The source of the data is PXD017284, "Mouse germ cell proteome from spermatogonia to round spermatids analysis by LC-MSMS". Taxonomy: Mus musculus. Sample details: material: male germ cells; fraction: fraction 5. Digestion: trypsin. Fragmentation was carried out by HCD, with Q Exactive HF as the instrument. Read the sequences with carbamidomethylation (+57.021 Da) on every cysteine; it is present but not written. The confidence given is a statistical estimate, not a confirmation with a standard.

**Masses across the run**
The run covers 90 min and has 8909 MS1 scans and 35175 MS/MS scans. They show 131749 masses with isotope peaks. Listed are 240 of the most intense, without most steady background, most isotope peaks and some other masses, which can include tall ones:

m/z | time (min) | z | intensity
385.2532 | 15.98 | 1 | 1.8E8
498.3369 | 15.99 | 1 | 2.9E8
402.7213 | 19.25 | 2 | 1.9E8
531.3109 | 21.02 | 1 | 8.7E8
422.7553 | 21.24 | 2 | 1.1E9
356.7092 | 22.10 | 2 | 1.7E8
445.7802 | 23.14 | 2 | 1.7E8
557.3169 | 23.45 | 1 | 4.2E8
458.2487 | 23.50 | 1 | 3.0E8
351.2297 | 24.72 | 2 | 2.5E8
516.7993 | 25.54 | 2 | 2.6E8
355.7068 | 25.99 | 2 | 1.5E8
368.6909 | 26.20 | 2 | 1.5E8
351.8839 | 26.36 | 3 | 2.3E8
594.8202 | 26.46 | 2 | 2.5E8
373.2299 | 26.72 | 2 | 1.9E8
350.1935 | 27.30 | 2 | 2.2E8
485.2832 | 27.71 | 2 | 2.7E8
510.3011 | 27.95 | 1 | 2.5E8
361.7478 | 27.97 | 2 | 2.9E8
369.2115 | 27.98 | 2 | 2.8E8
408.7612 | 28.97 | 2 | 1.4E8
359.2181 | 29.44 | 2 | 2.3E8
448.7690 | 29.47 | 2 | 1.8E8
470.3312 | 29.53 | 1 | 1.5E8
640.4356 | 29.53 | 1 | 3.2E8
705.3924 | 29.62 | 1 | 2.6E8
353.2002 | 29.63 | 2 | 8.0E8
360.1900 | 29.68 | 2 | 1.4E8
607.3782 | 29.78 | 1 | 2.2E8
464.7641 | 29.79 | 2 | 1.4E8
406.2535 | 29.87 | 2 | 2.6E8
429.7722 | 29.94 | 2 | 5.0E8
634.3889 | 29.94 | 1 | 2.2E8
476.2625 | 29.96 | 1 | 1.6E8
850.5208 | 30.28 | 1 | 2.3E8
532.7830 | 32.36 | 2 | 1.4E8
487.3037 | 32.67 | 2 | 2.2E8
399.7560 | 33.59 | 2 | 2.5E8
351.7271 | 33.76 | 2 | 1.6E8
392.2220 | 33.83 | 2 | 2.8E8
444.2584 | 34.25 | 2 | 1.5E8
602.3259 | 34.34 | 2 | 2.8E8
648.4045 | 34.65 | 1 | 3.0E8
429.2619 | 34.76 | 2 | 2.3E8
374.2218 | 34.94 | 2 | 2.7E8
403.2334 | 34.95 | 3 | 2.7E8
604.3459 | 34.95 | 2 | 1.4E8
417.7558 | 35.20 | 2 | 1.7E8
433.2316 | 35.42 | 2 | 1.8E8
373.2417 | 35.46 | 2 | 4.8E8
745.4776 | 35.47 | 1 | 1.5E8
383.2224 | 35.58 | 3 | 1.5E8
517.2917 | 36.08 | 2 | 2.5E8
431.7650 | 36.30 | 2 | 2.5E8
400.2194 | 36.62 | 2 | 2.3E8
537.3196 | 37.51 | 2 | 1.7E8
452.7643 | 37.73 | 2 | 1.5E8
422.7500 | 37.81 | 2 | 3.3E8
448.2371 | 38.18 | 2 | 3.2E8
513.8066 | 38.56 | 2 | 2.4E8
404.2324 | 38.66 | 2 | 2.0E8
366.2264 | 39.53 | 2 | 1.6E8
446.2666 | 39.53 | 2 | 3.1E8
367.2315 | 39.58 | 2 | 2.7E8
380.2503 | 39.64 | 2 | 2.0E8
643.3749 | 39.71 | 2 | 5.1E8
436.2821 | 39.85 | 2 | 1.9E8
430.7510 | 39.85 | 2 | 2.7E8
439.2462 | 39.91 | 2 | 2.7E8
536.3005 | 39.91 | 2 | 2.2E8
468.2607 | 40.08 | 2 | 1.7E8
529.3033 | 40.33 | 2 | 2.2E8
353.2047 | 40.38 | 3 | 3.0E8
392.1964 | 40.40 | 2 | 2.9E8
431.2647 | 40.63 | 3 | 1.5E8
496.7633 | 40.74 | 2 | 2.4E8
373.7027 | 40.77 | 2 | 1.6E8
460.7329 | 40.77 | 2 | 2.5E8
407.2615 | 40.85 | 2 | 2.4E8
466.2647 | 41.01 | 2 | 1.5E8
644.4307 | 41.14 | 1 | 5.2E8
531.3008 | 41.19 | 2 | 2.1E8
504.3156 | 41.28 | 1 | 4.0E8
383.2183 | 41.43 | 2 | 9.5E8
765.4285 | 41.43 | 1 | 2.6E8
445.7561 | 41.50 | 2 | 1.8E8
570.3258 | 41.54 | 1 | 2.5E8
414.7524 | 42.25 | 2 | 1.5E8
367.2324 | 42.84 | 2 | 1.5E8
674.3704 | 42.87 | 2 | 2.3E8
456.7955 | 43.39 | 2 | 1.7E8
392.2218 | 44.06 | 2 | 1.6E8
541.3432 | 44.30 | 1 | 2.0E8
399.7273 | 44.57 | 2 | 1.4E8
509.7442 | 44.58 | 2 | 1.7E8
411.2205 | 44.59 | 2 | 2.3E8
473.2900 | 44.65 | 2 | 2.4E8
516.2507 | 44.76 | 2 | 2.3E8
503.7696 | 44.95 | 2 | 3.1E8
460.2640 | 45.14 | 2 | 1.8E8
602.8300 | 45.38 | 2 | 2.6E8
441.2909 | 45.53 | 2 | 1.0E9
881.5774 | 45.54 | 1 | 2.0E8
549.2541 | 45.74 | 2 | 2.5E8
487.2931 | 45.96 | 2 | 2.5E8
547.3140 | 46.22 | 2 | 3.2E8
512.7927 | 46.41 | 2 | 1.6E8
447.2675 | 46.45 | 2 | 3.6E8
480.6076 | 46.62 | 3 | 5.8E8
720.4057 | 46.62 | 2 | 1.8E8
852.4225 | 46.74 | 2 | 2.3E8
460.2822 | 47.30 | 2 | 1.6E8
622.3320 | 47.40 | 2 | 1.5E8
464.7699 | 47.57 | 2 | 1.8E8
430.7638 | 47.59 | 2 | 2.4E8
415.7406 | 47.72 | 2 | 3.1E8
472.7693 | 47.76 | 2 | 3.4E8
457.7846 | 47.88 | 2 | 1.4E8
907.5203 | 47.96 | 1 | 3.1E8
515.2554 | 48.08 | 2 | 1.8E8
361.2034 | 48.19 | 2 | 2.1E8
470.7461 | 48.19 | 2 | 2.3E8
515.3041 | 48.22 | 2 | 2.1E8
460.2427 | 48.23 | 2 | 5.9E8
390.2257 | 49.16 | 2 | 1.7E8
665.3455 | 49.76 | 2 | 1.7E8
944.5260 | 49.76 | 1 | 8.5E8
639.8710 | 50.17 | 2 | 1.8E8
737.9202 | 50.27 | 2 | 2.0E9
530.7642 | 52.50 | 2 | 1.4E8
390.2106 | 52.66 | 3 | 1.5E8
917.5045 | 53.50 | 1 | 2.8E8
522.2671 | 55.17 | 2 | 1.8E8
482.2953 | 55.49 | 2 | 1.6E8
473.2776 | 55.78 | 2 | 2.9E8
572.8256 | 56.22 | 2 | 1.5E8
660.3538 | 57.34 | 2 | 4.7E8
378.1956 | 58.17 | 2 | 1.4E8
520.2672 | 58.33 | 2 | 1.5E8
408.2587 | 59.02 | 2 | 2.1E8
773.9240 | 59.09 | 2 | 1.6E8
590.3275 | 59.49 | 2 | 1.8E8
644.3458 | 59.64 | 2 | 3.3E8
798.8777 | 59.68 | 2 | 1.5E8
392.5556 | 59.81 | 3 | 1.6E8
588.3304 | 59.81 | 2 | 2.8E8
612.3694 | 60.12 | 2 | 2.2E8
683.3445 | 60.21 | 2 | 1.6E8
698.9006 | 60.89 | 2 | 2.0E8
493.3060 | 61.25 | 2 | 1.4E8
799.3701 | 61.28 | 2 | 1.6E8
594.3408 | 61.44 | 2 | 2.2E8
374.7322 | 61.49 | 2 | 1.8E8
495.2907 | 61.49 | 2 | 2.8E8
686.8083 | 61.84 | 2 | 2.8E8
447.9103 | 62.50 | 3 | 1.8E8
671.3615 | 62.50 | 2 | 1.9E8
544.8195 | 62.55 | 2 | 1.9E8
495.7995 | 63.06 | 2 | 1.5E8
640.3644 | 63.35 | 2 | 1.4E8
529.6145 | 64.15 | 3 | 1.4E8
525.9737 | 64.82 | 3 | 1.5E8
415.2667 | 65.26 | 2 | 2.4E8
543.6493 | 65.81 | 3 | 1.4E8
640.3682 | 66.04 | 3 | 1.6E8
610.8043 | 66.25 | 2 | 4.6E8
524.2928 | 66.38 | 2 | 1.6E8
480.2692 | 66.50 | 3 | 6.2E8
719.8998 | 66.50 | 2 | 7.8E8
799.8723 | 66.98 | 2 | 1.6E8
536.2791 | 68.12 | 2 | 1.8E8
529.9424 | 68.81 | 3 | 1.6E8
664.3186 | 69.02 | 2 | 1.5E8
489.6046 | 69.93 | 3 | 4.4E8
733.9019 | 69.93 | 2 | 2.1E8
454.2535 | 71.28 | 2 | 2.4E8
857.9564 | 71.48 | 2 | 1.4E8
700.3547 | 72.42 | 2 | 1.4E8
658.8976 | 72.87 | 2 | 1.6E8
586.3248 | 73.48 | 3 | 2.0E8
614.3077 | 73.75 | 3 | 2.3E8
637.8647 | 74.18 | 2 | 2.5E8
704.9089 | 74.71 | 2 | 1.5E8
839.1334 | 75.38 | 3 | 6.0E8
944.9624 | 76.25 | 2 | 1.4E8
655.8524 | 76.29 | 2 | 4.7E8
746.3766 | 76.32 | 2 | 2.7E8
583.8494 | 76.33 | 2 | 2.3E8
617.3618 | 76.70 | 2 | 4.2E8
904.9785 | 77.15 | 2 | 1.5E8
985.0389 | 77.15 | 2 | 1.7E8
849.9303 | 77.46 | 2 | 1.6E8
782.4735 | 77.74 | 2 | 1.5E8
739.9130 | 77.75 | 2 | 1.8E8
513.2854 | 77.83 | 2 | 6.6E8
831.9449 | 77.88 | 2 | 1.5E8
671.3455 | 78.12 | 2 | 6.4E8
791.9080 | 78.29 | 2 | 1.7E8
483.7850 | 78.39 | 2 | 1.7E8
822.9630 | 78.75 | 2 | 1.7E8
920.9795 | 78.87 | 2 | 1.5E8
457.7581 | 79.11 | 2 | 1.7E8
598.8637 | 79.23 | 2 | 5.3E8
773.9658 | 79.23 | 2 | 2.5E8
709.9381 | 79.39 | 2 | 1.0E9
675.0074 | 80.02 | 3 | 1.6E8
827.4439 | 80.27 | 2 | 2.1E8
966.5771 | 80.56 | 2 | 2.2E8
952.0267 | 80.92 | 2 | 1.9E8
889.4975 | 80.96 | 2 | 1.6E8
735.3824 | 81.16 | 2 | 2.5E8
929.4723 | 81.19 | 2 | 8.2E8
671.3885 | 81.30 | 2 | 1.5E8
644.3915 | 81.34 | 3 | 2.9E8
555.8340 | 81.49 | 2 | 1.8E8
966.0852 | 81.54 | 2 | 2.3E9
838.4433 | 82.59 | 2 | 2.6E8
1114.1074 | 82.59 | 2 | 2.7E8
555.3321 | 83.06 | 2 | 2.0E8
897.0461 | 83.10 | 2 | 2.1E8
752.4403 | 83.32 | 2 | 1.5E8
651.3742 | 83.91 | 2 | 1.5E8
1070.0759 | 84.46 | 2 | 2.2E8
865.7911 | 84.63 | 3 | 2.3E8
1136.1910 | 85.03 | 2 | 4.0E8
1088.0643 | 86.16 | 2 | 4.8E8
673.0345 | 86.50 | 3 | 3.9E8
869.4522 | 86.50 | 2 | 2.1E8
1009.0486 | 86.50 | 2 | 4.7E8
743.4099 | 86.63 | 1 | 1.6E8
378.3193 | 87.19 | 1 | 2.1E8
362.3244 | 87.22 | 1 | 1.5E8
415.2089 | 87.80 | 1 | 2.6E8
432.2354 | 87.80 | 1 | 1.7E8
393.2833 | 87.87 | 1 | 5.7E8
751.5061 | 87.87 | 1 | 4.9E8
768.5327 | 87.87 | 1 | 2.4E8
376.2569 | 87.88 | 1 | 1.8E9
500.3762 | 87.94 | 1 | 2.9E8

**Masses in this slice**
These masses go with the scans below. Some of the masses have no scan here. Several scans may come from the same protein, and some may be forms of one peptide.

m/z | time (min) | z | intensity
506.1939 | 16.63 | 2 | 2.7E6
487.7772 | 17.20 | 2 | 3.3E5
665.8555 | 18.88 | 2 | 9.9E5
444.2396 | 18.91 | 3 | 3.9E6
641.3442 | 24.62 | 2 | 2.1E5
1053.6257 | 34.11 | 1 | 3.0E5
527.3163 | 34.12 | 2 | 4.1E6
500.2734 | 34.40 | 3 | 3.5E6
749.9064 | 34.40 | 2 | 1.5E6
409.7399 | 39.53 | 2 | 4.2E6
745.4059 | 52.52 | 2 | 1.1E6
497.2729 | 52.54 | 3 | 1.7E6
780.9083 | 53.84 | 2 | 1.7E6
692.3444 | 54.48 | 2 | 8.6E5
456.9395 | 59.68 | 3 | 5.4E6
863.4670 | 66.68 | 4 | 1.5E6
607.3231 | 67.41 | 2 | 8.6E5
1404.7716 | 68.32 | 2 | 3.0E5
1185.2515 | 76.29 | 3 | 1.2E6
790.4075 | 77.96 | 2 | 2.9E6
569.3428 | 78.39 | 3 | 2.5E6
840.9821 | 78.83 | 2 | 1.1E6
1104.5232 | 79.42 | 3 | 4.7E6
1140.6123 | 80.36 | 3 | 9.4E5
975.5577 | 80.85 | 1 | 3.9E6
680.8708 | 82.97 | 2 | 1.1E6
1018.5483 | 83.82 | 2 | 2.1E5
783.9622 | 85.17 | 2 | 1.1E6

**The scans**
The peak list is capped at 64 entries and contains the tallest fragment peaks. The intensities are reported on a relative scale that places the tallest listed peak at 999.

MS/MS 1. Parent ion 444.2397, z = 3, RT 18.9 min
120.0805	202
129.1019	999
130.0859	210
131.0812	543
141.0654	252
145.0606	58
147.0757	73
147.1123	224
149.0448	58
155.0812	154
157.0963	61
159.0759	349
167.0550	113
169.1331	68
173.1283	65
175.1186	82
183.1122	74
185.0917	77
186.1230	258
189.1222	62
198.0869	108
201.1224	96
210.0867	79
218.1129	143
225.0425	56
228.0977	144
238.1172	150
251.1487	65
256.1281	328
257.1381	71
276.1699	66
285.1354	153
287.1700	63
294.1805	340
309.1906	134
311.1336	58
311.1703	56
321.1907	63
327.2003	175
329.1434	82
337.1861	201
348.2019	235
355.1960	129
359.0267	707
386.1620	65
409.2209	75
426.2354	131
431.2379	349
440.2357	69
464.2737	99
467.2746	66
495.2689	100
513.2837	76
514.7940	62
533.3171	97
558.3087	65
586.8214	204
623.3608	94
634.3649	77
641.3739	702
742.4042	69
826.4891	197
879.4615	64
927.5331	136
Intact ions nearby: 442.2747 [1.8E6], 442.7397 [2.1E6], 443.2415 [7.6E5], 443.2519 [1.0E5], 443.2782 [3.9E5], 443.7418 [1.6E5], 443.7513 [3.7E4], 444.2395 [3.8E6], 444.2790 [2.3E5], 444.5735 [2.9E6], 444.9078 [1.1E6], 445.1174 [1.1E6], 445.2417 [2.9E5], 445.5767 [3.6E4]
Interpreted peaks:
- 129.1019: y1-H2O
- 641.3739: y5
- 131.0812: a2
- 431.2379: y3
- 159.0759: b2
- 294.1805: y2
- 141.0654: b2-H2O
- 348.2019: internal-PLH
- 147.1123: y1
- 130.0859: y1-NH3
- 586.8214: y11^2+
- 120.0805: immonium F
- 826.4891: y7
- 927.5331: y8
- 198.0869: b3-H2O
- 495.2689: internal-PLHF
- 464.2737: y8^2+
- 276.1699: y2-H2O
- 558.3087: y10^2+
- 386.1620: b5-H2O
- 321.1907: y5^2+
- 287.1700: internal-TGK
- 514.7940: y9^2+
Assignment: GTGSTTGKPLHFK (prob. 0.99)
Source protein: Peptidyl-prolyl cis-trans isomerase D (Ppid, Q9CR16)

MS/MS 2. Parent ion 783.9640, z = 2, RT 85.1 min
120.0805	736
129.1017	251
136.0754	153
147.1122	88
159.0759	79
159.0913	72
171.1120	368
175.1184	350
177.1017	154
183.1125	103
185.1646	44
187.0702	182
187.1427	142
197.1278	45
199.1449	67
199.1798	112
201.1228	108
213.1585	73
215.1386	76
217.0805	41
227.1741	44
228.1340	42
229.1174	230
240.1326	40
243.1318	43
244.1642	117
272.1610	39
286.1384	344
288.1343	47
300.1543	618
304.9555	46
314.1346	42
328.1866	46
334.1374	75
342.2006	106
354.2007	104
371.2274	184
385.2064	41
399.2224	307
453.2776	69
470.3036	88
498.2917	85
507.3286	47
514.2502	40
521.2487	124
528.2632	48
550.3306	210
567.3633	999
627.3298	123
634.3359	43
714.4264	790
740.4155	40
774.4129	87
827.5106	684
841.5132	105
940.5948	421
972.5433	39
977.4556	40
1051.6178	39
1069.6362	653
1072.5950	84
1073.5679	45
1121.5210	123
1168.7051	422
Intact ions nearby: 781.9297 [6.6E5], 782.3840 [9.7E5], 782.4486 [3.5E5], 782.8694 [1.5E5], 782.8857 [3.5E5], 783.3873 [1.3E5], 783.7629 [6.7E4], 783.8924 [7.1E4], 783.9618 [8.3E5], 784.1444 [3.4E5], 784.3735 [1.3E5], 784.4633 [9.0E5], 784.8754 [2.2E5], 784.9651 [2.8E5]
Interpreted peaks:
- 567.3633: y5
- 714.4264: y6
- 120.0805: immonium F
- 827.5106: y7
- 1069.6362: y9
- 300.1543: b3
- 1168.7051: y10
- 940.5948: y8
- 171.1120: b2
- 175.1184: y1
- 286.1384: internal-GEV
- 399.2224: b4
- 229.1174: internal-EV
- 550.3306: y5-NH3
- 371.2274: a4
- 187.0702: internal-GE
- 627.3298: b6
- 199.1798: internal-LL-CO
- 201.1228: internal-EV-CO
- 342.2006: internal-VEL
- 470.3036: y4
- 498.2917: b5
- 159.0759: internal-GE-CO
- 215.1386: internal-EL-CO
- 453.2776: y4-NH3
- 199.1449: internal-VV
- 328.1866: internal-EVV
- 197.1278: internal-PV
- 227.1741: internal-LL
- 243.1318: internal-EL
- 385.2064: internal-GEVV
- 740.4155: b7
- 272.1610: a3
- 1051.6178: y9-H2O
Assignment: LGEVVELLFPPVVR (prob. 0.99)
Source protein: Phosphatidate phosphatase LPIN3 (Lpin3, Q99PI4)

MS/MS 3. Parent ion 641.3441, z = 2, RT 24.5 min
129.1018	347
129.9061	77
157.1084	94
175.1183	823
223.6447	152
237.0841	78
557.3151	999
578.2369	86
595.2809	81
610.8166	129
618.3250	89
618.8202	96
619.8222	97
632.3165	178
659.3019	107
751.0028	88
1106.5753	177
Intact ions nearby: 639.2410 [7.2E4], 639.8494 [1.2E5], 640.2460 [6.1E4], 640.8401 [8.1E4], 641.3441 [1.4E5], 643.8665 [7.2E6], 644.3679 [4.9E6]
Interpreted peaks: -
Assignment: no confident match

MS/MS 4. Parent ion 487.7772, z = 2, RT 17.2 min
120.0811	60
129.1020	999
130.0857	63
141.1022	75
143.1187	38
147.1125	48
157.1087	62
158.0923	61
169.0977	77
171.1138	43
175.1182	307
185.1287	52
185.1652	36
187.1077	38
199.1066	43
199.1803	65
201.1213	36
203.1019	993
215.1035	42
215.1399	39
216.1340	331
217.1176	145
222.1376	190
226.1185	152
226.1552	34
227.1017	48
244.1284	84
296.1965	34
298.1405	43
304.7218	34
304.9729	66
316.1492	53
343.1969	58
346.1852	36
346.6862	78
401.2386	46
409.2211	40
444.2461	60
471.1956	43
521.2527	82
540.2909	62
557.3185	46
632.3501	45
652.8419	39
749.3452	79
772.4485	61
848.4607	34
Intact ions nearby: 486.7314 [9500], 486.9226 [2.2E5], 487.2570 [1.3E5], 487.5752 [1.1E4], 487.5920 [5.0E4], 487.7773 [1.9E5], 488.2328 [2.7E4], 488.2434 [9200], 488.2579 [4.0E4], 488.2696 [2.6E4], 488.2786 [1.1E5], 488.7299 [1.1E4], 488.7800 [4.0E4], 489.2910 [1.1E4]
Interpreted peaks:
- 203.1019: y2
- 216.1340: a2
- 226.1185: b2-H2O
- 244.1284: b2
- 772.4485: b7
- 444.2461: b4
- 343.1969: b3
- 316.1492: internal-DVT
- 227.1017: b2-NH3
- 557.3185: b5
- 401.2386: internal-VTLS
- 632.3501: y6
- 298.1405: internal-DVT-H2O
Assignment: KDVTLSKPS (prob. 0.95)
Source protein: Zinc finger CCCH domain-containing protein 4 (Zc3h4, Q6ZPZ3)

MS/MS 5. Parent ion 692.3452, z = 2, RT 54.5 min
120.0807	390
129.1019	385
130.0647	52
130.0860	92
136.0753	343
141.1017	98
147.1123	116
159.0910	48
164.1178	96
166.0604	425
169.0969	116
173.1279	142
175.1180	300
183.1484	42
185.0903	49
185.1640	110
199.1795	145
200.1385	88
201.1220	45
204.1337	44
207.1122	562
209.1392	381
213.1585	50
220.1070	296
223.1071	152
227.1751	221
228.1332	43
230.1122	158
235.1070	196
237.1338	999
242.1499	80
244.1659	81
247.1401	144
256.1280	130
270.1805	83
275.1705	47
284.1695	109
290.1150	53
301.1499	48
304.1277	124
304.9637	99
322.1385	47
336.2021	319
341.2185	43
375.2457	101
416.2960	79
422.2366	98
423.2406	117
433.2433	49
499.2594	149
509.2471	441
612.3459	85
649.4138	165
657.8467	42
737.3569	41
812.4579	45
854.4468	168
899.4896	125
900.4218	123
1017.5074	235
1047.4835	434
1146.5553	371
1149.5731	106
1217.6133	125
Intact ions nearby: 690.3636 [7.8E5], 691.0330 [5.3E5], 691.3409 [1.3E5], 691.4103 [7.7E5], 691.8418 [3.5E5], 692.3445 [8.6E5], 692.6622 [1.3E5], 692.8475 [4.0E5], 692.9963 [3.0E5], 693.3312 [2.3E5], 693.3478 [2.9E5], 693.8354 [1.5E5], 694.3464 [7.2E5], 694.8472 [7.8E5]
Interpreted peaks:
- 207.1122: a2
- 120.0807: immonium F
- 129.1019: y1-H2O
- 136.0753: immonium Y
- 235.1070: b2
- 499.2594: y4
- 899.4896: y8
- 304.1277: b3-H2O
- 147.1123: y1
- 284.1695: y2
- 1149.5731: y10
- 130.0860: y1-NH3
- 612.3459: y5
- 322.1385: b3
- 812.4579: y7
Assignment: SFSYSSLLSQHK (prob. 0.98)
Source protein: Zinc finger protein 62 (Zfp62, Q8C827)

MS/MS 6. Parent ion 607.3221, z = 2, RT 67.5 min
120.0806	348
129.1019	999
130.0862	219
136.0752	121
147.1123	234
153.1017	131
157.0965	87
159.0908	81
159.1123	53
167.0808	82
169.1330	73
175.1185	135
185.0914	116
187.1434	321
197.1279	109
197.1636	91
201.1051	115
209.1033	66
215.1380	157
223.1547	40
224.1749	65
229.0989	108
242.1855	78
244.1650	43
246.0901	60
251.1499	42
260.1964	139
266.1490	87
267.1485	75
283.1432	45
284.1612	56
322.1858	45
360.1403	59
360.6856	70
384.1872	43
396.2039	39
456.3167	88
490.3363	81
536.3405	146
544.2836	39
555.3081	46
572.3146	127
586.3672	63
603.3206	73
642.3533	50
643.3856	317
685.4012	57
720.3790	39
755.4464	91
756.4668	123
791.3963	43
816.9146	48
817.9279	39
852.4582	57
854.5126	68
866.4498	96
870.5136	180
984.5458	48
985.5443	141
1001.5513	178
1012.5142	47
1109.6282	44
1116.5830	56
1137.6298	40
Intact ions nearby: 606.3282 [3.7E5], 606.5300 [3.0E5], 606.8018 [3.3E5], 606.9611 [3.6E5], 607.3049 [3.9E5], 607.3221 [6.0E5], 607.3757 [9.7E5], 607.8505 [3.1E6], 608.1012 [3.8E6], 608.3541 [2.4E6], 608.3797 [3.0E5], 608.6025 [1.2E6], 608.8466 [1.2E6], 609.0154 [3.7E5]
Interpreted peaks:
- 985.5443: y8
- 175.1185: y1
- 201.1051: a2
- 229.0989: b2
- 755.4464: y6
- 854.5126: y7
- 360.1403: b3
- 1116.5830: y9
- 642.3533: y5
- 384.1872: y3-NH3
Assignment: PMMVLQLPER (prob. 0.90)
Source protein: mRNA export factor (Rae1, Q8C570)

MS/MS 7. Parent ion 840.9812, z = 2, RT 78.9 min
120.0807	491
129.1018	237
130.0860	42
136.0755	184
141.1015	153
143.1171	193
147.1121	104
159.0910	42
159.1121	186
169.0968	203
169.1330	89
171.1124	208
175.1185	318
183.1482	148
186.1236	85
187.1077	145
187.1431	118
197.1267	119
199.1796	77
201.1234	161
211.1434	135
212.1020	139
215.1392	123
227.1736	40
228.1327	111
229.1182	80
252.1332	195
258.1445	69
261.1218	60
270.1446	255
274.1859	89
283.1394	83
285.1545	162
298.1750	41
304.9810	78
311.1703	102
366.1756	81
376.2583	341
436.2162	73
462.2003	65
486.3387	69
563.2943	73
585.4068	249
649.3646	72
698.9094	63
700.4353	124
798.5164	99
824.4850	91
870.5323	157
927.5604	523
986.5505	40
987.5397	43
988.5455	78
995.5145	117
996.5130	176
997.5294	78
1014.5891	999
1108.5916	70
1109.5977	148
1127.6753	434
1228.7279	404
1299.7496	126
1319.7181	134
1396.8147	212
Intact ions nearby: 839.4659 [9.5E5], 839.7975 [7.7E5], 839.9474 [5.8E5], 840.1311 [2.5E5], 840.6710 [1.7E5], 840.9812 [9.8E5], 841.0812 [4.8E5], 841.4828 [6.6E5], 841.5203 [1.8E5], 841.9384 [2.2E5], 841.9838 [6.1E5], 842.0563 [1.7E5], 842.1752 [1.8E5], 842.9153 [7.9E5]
Interpreted peaks:
- 1014.5891: y10
- 927.5604: y9
- 1127.6753: y11
- 1228.7279: y12
- 175.1185: y1
- 270.1446: internal-PAT
- 585.4068: y5
- 1396.8147: y14
- 171.1124: b2
- 169.0968: internal-PA
- 252.1332: internal-PAT-H2O
- 143.1171: a2
- 285.1545: b3
- 201.1234: internal-LS
- 870.5323: y8
- 141.1015: internal-PA-CO
- 212.1020: internal-NP
- 1299.7496: y13
- 700.4353: y6
- 215.1392: internal-TL
- 197.1267: internal-TL-H2O
- 187.1431: internal-TL-CO
- 228.1327: internal-LN
- 274.1859: y2
- 283.1394: internal-NPA
- 229.1182: internal-ID
- 436.2162: b5-NH3
- 649.3646: b7-H2O
- 258.1445: internal-LSG
- 486.3387: y4
- 698.9094: y14^2+
Assignment: GLNPATLSGGIDVLVVR (prob. 0.99)
Source protein: Phosphatidate phosphatase LPIN3 (Lpin3, Q99PI4)

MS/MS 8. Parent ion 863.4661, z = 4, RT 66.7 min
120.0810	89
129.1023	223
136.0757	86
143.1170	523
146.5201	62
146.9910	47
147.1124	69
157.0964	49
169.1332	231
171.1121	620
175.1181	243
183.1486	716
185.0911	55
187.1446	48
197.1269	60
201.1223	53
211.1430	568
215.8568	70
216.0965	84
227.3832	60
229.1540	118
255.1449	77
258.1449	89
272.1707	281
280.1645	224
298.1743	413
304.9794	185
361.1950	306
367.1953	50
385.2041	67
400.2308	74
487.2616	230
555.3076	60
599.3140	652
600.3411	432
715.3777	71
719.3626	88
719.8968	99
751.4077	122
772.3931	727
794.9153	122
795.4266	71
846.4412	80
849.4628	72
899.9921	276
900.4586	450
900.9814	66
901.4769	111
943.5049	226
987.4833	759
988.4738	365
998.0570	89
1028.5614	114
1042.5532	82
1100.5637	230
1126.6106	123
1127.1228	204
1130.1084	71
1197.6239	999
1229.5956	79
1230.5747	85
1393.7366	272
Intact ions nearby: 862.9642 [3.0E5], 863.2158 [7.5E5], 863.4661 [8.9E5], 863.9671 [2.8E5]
Interpreted peaks:
- 1197.6239: y11
- 987.4833: y9
- 772.3931: y7
- 183.1486: internal-PL-CO
- 599.3140: y11^2+
- 171.1121: b2
- 211.1430: internal-PL
- 143.1170: a2
- 900.4586: y8
- 600.3411: y5
- 298.1743: internal-SPL
- 272.1707: y2
- 899.9921: y18-H2O^2+
- 1393.7366: y13
- 175.1181: y1
- 169.1332: internal-PV-CO
- 487.2616: y4
- 1100.5637: y10
- 280.1645: internal-SPL-H2O
- 1126.6106: b23^2+
- 751.4077: b23^3+
- 1028.5614: b21^2+
- 901.4769: b18^2+ isotope
- 258.1449: b3
- 216.0965: internal-SQ
- 255.1449: y2-NH3
- 400.2308: y3
- 715.3777: y6
- 385.2041: internal-SPLS
- 900.9814: b18^2+
- 555.3076: b6
- 197.1269: internal-PV
- 185.0911: internal-SP
- 201.1223: internal-LS
- 157.0964: internal-SP-CO
Assignment: VASPLSPTSLTHTSRPPAALAPVPLSQGDLSQPR at M+2 (prob. 0.90)
Source protein: PHD finger protein 23 (Phf23, Q8BSN5)

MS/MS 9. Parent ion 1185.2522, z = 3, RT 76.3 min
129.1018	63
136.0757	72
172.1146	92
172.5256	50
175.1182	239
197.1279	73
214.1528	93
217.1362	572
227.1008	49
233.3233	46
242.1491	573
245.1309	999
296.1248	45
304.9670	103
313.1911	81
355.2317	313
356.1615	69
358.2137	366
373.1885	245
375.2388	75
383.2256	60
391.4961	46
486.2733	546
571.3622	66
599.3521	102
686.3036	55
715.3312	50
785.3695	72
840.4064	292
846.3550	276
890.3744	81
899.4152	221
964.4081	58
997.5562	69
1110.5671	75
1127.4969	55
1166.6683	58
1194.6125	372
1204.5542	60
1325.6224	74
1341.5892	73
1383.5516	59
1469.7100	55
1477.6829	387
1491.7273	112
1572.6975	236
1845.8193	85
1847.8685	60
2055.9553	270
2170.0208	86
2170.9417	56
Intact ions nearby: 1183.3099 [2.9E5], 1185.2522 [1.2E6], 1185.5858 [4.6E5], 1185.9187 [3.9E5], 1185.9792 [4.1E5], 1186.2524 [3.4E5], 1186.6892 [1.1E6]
Interpreted peaks:
- 245.1309: b2
- 242.1491: internal-IQ
- 217.1362: a2
- 486.2733: b4
- 1477.6829: y28^2+
- 1194.6125: y11
- 358.2137: b3
- 355.2317: internal-LIQ
- 840.4064: y8
- 2055.9553: y19
- 1572.6975: y14
- 599.3521: b5
- 214.1528: internal-IQ-CO
- 2170.0208: y20
- 1845.8193: y17
- 1325.6224: y12
- 571.3622: a5
- 129.1018: y1-H2O
- 227.1008: internal-PE
Assignment: MLIQLPSASQSQVNPLSSVSCMPTRPPGPEESK at M+1 (prob. 0.90)
Source protein: Synaptojanin-1 (Synj1, Q8CHC4)

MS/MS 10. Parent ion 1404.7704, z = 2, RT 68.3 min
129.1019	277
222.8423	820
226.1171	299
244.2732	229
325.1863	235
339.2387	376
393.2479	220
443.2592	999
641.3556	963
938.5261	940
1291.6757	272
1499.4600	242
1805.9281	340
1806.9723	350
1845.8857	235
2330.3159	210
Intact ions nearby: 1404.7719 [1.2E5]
Interpreted peaks:
- 443.2592: y4
- 641.3556: y6
- 938.5261: y9
- 339.2387: internal-PLK
- 1805.9281: y17
- 226.1171: b3
- 129.1019: y1-H2O
- 1291.6757: y12
- 325.1863: b4
Assignment: GPAVLPEPLKPQAAFPQQPSLPTPAQK at M+1 (prob. 0.90)
Source protein: Synaptojanin-1 (Synj1, Q8CHC4)

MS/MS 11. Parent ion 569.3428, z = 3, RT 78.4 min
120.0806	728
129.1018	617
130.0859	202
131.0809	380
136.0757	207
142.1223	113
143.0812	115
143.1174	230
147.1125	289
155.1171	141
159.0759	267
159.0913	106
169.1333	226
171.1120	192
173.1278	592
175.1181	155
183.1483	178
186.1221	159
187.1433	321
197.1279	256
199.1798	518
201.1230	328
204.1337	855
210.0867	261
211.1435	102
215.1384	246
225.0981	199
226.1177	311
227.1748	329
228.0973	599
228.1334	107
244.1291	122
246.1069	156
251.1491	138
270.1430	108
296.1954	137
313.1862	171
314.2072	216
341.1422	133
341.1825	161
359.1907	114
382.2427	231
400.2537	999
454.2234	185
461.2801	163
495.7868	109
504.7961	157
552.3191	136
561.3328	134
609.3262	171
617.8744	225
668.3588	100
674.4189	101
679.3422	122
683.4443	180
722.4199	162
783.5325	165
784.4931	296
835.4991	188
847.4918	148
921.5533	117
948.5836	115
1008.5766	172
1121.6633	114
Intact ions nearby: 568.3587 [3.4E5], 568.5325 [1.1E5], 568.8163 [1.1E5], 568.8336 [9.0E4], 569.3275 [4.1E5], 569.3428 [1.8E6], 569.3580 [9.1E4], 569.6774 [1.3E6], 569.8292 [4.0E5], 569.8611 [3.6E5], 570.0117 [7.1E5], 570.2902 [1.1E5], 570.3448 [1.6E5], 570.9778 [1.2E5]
Interpreted peaks:
- 400.2537: y4
- 204.1337: y2
- 129.1018: y1-H2O
- 228.0973: b3-H2O
- 131.0809: a2
- 784.4931: y8
- 147.1125: y1
- 159.0759: b2
- 382.2427: y4-H2O
- 617.8744: y12^2+
- 314.2072: internal-SLI
- 130.0859: y1-NH3
- 683.4443: y7
- 1008.5766: y10
- 461.2801: y9^2+
- 341.1825: b4-H2O
- 186.1221: y2-H2O
- 504.7961: y10^2+
- 246.1069: b3
- 296.1954: internal-SLI-H2O
- 561.3328: y11^2+
- 921.5533: y9
- 1121.6633: y11
- 359.1907: b4
- 495.7868: y10-H2O^2+
- 674.4189: y13^2+
Assignment: ASSLILLSHTLGLPVGK (prob. 0.99)
Source protein: HAUS augmin-like complex subunit 5 (Haus5, Q9D786)

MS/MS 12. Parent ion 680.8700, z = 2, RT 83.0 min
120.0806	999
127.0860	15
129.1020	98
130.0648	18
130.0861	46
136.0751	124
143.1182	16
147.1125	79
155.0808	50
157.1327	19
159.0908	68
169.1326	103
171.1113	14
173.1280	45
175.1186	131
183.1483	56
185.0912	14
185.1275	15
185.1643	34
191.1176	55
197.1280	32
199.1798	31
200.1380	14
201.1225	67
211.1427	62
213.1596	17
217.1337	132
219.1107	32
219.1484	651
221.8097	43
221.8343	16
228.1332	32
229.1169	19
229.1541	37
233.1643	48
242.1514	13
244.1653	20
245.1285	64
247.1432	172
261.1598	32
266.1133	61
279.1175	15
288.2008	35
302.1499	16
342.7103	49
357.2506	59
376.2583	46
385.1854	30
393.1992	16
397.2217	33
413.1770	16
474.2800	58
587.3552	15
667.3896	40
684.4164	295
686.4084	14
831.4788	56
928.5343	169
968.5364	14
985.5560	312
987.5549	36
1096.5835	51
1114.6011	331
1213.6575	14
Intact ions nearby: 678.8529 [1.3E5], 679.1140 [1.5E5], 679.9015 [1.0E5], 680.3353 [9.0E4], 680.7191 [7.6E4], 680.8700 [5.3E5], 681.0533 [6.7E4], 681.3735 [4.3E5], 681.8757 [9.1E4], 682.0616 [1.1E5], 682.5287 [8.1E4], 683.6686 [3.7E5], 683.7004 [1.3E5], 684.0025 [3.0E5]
Interpreted peaks:
- 120.0806: immonium F
- 219.1484: a2
- 1114.6011: y9
- 985.5560: y8
- 684.4164: y5
- 247.1432: b2
- 928.5343: y7
- 217.1337: internal-PF-CO
- 175.1186: y1
- 159.0908: immonium W
- 201.1225: internal-VE-CO
- 245.1285: internal-PF
- 211.1427: internal-PL
- 474.2800: y3
- 183.1483: internal-PL-CO
- 831.4788: y6
- 1096.5835: y9-H2O
- 155.0808: internal-GP
- 342.7103: y5^2+
- 667.3896: y5-NH3
- 288.2008: y2
- 397.2217: internal-PLW
- 229.1169: internal-VE
- 302.1499: internal-GPF
- 127.0860: internal-GP-CO
- 587.3552: y4
- 968.5364: y8-NH3
- 1213.6575: y10
Assignment: FVEGPFPLWLR (prob. 0.99)
Source protein: Evolutionarily conserved signaling intermediate in Toll pathway, mitochondrial (Ecsit, Q9QZH6)

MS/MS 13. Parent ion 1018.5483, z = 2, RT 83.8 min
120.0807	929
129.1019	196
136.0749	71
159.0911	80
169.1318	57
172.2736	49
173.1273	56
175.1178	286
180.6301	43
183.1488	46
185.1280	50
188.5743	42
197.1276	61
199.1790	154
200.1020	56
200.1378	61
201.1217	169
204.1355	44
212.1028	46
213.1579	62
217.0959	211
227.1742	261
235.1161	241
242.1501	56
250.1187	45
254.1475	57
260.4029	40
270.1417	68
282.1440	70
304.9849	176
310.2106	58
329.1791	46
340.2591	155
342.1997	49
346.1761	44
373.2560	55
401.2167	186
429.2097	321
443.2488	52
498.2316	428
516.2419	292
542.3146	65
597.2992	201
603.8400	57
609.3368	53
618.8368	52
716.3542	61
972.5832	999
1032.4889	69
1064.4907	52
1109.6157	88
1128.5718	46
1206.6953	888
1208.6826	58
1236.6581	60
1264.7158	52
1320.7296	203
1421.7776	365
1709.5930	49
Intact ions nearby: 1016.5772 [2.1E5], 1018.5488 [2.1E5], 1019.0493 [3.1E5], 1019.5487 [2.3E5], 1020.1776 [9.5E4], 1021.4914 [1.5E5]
Interpreted peaks:
- 972.5832: y8
- 120.0807: immonium F
- 1206.6953: y10
- 498.2316: b5-H2O
- 1421.7776: y12
- 429.2097: b4
- 516.2419: b5
- 175.1178: y1
- 235.1161: internal-PH
- 1320.7296: y11
- 597.2992: b6-H2O
- 401.2167: a4
- 201.1217: internal-VT
- 282.1440: b3
- 213.1579: internal-LV
- 716.3542: b7
- 603.8400: y10^2+
- 254.1475: a3
- 173.1273: internal-VT-CO
- 373.2560: y3
- 1064.4907: b10
- 212.1028: internal-NP
Assignment: (-17.03)-QGIFSVTNPHPEIFLVVR (prob. 0.99)
Source protein: Dedicator of cytokinesis protein 11 (Dock11, A2AF47)

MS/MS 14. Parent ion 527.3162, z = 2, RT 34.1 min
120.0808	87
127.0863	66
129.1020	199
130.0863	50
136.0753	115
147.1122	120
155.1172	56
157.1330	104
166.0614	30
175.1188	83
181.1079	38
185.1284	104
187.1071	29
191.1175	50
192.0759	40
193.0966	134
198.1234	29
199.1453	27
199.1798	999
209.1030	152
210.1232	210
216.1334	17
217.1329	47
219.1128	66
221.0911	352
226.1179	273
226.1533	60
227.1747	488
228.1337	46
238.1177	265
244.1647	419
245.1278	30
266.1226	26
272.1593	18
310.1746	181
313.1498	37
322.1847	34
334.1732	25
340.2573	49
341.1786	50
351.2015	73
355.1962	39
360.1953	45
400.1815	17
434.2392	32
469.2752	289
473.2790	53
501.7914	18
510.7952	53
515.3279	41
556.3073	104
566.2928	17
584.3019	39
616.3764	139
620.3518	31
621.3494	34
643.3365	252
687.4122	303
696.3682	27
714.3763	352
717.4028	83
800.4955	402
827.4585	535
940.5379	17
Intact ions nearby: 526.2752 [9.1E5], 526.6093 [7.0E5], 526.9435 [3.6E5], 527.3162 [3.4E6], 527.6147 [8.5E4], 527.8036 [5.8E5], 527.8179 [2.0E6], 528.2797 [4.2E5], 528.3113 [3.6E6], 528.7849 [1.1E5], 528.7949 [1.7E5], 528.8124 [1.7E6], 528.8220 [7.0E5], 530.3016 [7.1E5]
Interpreted peaks:
- 199.1798: a2
- 827.4585: y8
- 227.1747: b2
- 244.1647: y2
- 714.3763: y7
- 469.2752: y4
- 226.1179: internal-PQ
- 643.3365: y6
- 129.1020: y1-H2O
- 147.1122: y1
- 185.1284: internal-LA
- 556.3073: y5
- 157.1330: internal-LA-CO
- 226.1533: y2-H2O
- 130.0863: y1-NH3
- 340.2573: b3
- 355.1962: y3-NH3
- 313.1498: internal-SPQ
- 198.1234: internal-PQ-CO
- 696.3682: y7-H2O
- 272.1593: internal-LAS
- 400.1815: internal-SSPQ
- 940.5379: y9
Assignment: LILASSPQPK (prob. 0.99)
Source protein: Protein FAM193A (Fam193a, Q8CGI1)

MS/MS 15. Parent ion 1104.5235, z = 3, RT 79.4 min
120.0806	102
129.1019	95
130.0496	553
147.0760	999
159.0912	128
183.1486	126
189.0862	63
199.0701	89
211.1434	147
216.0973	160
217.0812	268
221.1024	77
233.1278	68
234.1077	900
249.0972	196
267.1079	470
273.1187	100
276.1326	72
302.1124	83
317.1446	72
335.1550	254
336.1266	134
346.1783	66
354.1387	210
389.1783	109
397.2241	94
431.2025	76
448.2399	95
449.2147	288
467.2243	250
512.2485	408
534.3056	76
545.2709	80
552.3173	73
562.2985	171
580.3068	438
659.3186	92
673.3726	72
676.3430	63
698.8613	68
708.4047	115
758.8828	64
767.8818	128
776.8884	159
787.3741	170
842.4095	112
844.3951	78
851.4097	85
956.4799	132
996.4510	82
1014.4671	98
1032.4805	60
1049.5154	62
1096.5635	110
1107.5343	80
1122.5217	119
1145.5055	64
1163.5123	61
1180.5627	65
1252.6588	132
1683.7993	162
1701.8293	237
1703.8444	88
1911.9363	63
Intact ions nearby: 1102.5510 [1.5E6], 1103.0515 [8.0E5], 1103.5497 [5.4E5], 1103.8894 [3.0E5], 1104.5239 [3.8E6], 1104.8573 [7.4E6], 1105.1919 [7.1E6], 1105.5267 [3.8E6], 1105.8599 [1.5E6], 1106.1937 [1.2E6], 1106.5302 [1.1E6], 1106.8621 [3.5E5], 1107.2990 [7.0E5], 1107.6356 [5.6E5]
Interpreted peaks:
- 147.0760: y1
- 234.1077: y2
- 130.0496: y1-NH3
- 267.1079: b2
- 580.3068: b5
- 512.2485: internal-PLWD
- 449.2147: b4-H2O
- 217.0812: y2-NH3
- 335.1550: y3
- 467.2243: b4
- 1701.8293: b16
- 354.1387: b3
- 249.0972: b2-H2O
- 562.2985: b5-H2O
- 787.3741: internal-PLWDFQ
- 1683.7993: b16-H2O
- 216.0973: y2-H2O
- 776.8884: b15-H2O^2+
- 211.1434: internal-PL
- 336.1266: b3-H2O
- 1252.6588: b11
- 956.4799: b18^2+
- 159.0912: immonium W
- 183.1486: internal-PL-CO
- 708.4047: b6
- 842.4095: b16-H2O^2+
- 1096.5635: b9
- 389.1783: internal-PYQ
- 120.0806: immonium F
- 273.1187: internal-QGS
- 448.2399: y4
- 397.2241: internal-PLW
- 659.3186: internal-PLWDF
- 851.4097: b16^2+
- 302.1124: internal-WD
- 545.2709: internal-PYQGV
- 317.1446: y3-H2O
- 276.1326: internal-FQ
- 698.8613: b13^2+
- 346.1783: internal-TML
- 1180.5627: b21^2+
- 1911.9363: b18
- 189.0862: internal-ST
- 1049.5154: b19^2+
Assignment: EHSLIKPYQGVGSSSMPLWDFQGSTMLTSQ (prob. 0.99)
Source protein: Vesicular integral-membrane protein VIP36 (Lman2, Q9DBH5)

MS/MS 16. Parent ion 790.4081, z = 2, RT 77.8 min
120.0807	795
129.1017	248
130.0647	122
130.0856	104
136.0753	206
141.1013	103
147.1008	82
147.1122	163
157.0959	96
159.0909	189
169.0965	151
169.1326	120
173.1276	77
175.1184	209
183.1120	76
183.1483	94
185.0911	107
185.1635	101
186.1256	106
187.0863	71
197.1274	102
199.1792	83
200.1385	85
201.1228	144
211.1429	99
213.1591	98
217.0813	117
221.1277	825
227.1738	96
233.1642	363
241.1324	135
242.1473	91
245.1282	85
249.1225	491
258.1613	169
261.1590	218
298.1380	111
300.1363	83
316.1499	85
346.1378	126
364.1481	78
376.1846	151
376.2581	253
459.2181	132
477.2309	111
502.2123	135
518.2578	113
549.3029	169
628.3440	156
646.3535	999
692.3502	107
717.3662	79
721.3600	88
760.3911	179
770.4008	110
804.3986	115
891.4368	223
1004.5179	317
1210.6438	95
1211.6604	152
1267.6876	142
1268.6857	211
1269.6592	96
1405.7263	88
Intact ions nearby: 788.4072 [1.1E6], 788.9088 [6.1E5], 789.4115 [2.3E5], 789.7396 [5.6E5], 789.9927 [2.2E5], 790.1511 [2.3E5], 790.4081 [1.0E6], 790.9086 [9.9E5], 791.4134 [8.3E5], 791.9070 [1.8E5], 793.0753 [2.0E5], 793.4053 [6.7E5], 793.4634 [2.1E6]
Interpreted peaks:
- 646.3535: y6
- 120.0807: immonium F
- 233.1642: a2
- 1004.5179: y9
- 129.1017: y1-H2O
- 891.4368: y8
- 261.1590: b2
- 760.3911: y7
- 549.3029: y5
- 147.1122: y1
- 628.3440: y6-H2O
- 376.1846: b3
- 459.2181: b4-H2O
- 346.1378: internal-FDT-H2O
- 298.1380: internal-DTV-H2O
- 477.2309: b4
- 130.0856: y1-NH3
- 316.1499: internal-DTV
- 364.1481: internal-FDT
Assignment: LFDTVIMNPPFGTK (prob. 0.99)
Source protein: rRNA N(6)-adenosine-methyltransferase METTL5 (Mettl5, Q8K1A0)

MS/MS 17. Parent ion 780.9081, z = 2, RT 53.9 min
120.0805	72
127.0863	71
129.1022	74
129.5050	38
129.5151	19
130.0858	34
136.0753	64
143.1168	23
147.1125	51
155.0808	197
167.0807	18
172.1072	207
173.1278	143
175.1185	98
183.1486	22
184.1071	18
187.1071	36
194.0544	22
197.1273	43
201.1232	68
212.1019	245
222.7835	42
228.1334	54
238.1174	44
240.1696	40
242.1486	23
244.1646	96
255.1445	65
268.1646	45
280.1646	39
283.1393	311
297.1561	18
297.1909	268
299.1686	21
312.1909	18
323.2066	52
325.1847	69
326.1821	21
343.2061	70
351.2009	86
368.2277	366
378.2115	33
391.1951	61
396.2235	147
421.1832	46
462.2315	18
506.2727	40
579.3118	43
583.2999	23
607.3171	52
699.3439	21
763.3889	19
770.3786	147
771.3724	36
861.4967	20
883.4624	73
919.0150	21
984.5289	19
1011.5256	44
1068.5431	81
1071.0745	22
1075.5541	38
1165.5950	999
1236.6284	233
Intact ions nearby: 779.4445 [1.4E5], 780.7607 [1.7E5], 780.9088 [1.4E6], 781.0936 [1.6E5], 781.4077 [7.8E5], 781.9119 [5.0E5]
Interpreted peaks:
- 1165.5950: y10
- 368.2277: a5
- 283.1393: internal-PGQ
- 297.1909: a4
- 212.1019: b3
- 1236.6284: y11
- 155.0808: b2
- 396.2235: b5
- 770.3786: y6
- 175.1185: y1
- 1068.5431: y9
- 883.4624: y7
- 127.0863: a2
- 343.2061: y3
- 325.1847: b4
- 136.0753: immonium Y
- 607.3171: y5
- 268.1646: internal-PGL
- 1011.5256: y8
- 506.2727: y4
- 378.2115: b5-H2O
- 242.1486: internal-QI
- 583.2999: y10^2+
- 326.1821: y3-NH3
- 299.1686: internal-GQI
- 184.1071: a3
- 462.2315: internal-GQIY
Assignment: GPGLAPGQIYTYPAR (prob. 0.50) or GPGLAPGQLYTYPAR (prob. 0.50)
Source protein: Zinc finger protein neuro-d4 (Dpf1, Q9QX66) (or a close relative)

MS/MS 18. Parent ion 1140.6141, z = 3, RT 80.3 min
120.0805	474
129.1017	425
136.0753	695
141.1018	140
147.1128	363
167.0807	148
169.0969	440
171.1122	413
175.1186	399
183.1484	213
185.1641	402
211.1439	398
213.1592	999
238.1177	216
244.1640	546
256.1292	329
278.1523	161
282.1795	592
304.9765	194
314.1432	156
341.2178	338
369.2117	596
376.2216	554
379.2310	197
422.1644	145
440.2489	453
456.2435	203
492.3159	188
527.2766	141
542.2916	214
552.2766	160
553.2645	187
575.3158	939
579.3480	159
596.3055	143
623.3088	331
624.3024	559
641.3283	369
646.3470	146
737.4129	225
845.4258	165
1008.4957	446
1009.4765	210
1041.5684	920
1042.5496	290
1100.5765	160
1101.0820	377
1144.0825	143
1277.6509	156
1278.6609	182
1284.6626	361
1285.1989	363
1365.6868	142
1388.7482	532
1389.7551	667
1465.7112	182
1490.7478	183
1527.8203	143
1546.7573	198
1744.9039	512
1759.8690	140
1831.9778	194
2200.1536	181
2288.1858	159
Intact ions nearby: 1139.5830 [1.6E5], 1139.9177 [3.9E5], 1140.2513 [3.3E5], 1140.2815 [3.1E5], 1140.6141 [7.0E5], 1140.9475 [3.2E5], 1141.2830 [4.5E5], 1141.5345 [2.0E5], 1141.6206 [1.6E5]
Interpreted peaks:
- 575.3158: y5
- 1041.5684: y10
- 1389.7551: y28^2+
- 369.2117: internal-PTGL
- 282.1795: internal-LAP
- 624.3024: b7-NH3
- 244.1640: y2
- 1388.7482: y13
- 1744.9039: y17
- 120.0805: immonium F
- 440.2489: internal-PTGLA
- 129.1017: y1-H2O
- 1101.0820: y22^2+ isotope
- 641.3283: b7
- 147.1128: y1
- 1284.6626: y26^2+
- 623.3088: b7-H2O
- 256.1292: internal-PTG
- 238.1177: internal-PTG-H2O
- 456.2435: internal-PSALS
- 379.2310: internal-APLP
- 1831.9778: y18
- 492.3159: internal-PLPAL
- 553.2645: b6-NH3
- 2200.1536: y22
- 1100.5765: y22^2+
- 552.2766: b6-H2O
- 579.3480: internal-PLPALS
- 646.3470: y6
- 1144.0825: y23^2+
Assignment: NSPTGLAPLPALSPSALSPASTPHLPNLAAPSFPK at M+1 (prob. 0.90)
Source protein: Protein FAM193A (Fam193a, Q8CGI1)

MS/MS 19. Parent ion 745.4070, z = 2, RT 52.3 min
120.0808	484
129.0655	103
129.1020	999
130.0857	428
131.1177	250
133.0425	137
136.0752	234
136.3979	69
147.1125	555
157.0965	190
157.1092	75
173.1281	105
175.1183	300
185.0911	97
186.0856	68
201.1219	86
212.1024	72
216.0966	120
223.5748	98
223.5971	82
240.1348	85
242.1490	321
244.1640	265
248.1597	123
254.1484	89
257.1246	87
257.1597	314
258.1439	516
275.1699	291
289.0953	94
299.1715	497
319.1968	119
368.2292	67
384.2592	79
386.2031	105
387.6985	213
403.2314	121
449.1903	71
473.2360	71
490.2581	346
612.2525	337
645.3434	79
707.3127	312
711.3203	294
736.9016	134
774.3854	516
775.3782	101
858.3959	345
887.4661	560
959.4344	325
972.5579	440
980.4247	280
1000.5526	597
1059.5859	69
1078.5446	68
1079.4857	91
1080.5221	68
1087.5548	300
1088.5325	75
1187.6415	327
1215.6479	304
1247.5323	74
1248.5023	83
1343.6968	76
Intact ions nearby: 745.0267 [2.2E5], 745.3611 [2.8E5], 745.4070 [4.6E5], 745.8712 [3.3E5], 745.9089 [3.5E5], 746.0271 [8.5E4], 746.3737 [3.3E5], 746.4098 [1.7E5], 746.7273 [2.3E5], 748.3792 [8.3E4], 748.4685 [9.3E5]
Interpreted peaks:
- 129.1020: y1-H2O
- 1000.5526: b9
- 887.4661: b8
- 147.1125: y1
- 774.3854: b7
- 258.1439: y2-NH3
- 120.0808: immonium F
- 972.5579: a9
- 130.0857: y1-NH3
- 490.2581: y4
- 1187.6415: a11
- 257.1597: y2-H2O
- 1215.6479: b11
- 275.1699: y2
- 387.6985: b7^2+
- 736.9016: prec-NH3^2+
- 403.2314: y3
- 386.2031: y3-NH3
- 645.3434: b6
- 1343.6968: b12
- 473.2360: y4-NH3
Assignment: RFGGVQELLSQQK (prob. 0.99)
Source protein: ADP-ribose glycohydrolase OARD1 (Oard1, Q8R5F3)

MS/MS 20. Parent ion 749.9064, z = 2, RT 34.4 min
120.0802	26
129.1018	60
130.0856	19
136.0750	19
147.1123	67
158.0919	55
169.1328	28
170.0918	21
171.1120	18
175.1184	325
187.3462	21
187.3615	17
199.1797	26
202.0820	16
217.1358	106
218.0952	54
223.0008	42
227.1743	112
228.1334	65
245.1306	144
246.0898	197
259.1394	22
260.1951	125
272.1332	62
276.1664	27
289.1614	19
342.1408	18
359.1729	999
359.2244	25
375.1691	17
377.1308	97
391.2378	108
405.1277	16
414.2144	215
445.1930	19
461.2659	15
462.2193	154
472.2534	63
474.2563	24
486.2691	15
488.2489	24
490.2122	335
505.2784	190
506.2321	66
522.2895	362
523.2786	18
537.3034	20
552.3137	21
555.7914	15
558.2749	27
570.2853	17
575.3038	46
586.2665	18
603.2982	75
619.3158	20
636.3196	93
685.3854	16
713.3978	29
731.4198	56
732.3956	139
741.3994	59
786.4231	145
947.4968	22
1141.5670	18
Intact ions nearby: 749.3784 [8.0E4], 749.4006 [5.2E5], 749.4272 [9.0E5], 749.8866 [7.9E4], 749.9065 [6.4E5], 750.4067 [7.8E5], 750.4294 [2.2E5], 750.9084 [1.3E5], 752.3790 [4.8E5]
Interpreted peaks:
- 522.2895: y8^2+
- 175.1184: y1
- 414.2144: internal-HYI
- 786.4231: y6
- 228.1334: b3
- 741.3994: prec-NH3^2+
- 158.0919: y1-NH3
- 713.3978: b7
- 276.1664: y2
- 474.2563: b9^2+
- 259.1394: y2-NH3
- 947.4968: b9
- 552.3137: y4
- 136.0750: immonium Y
- 171.1120: b2
- 1141.5670: y9-NH3
- 555.7914: b10^2+
- 486.2691: internal-LDTR
Assignment: LGGLDTRPHYITR (prob. 0.99)
Source protein: Vacuolar protein sorting-associated protein 52 homolog (Vps52, Q8C754)

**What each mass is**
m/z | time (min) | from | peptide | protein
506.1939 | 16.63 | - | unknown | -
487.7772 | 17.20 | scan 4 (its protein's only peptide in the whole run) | KDVTLSKPS | Zc3h4 (rests on one peptide)
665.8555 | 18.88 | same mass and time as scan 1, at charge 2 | GTGSTTGKPLHFK | Ppid
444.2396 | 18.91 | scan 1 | GTGSTTGKPLHFK | Ppid
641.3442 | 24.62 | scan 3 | unknown | -
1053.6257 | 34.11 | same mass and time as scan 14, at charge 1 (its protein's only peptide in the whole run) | LILASSPQPK | Fam193a (rests on one peptide)
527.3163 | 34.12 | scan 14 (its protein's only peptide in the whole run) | LILASSPQPK | Fam193a (rests on one peptide)
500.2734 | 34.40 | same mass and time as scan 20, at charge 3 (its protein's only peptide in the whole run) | LGGLDTRPHYITR | Vps52 (rests on one peptide)
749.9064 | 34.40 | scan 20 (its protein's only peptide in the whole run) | LGGLDTRPHYITR | Vps52 (rests on one peptide)
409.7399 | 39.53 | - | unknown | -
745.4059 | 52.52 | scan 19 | RFGGVQELLSQQK | Oard1
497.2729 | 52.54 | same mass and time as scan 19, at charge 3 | RFGGVQELLSQQK | Oard1
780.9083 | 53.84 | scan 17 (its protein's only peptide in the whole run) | GPGLAPGQIYTYPAR (I or L uncertain) | Dpf1 (or a close relative) (rests on one peptide)
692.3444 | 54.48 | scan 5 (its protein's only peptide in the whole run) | SFSYSSLLSQHK | Zfp62 (rests on one peptide)
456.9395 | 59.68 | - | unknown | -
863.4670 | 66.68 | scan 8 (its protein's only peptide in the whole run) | VASPLSPTSLTHTSRPPAALAPVPLSQGDLSQPR at M+2 | Phf23 (rests on one peptide)
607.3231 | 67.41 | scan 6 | PMMVLQLPER | Rae1
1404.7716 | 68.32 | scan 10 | GPAVLPEPLKPQAAFPQQPSLPTPAQK at M+1 | Synj1
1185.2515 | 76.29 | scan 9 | MLIQLPSASQSQVNPLSSVSCMPTRPPGPEESK at M+1 | Synj1
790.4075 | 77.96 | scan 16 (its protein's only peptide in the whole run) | LFDTVIMNPPFGTK | Mettl5 (rests on one peptide)
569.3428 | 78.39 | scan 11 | ASSLILLSHTLGLPVGK | Haus5
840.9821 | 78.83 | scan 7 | GLNPATLSGGIDVLVVR | Lpin3
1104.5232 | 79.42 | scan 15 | EHSLIKPYQGVGSSSMPLWDFQGSTMLTSQ | Lman2
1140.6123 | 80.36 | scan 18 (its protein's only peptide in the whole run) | NSPTGLAPLPALSPSALSPASTPHLPNLAAPSFPK at M+1 | Fam193a (rests on one peptide)
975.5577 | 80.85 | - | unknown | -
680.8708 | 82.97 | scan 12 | FVEGPFPLWLR | Ecsit
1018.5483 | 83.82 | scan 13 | (-17.03)-QGIFSVTNPHPEIFLVVR | Dock11
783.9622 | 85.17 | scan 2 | LGEVVELLFPPVVR | Lpin3

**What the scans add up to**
- Scans 2 and 7: 2 peptides of Phosphatidate phosphatase LPIN3 (Lpin3, Q99PI4). These scans cover residues 21-37 and 805-818 of its 848 residues.
- Scans 9 and 10: 2 peptides of Synaptojanin-1 (Synj1, Q8CHC4). These scans cover residues 1230-1256 and 1359-1391 of its 1574 residues.
- Scans 14 and 18: 2 peptides of Protein FAM193A (Fam193a, Q8CGI1). These scans cover residues 671-705 and 1146-1155 of its 1231 residues.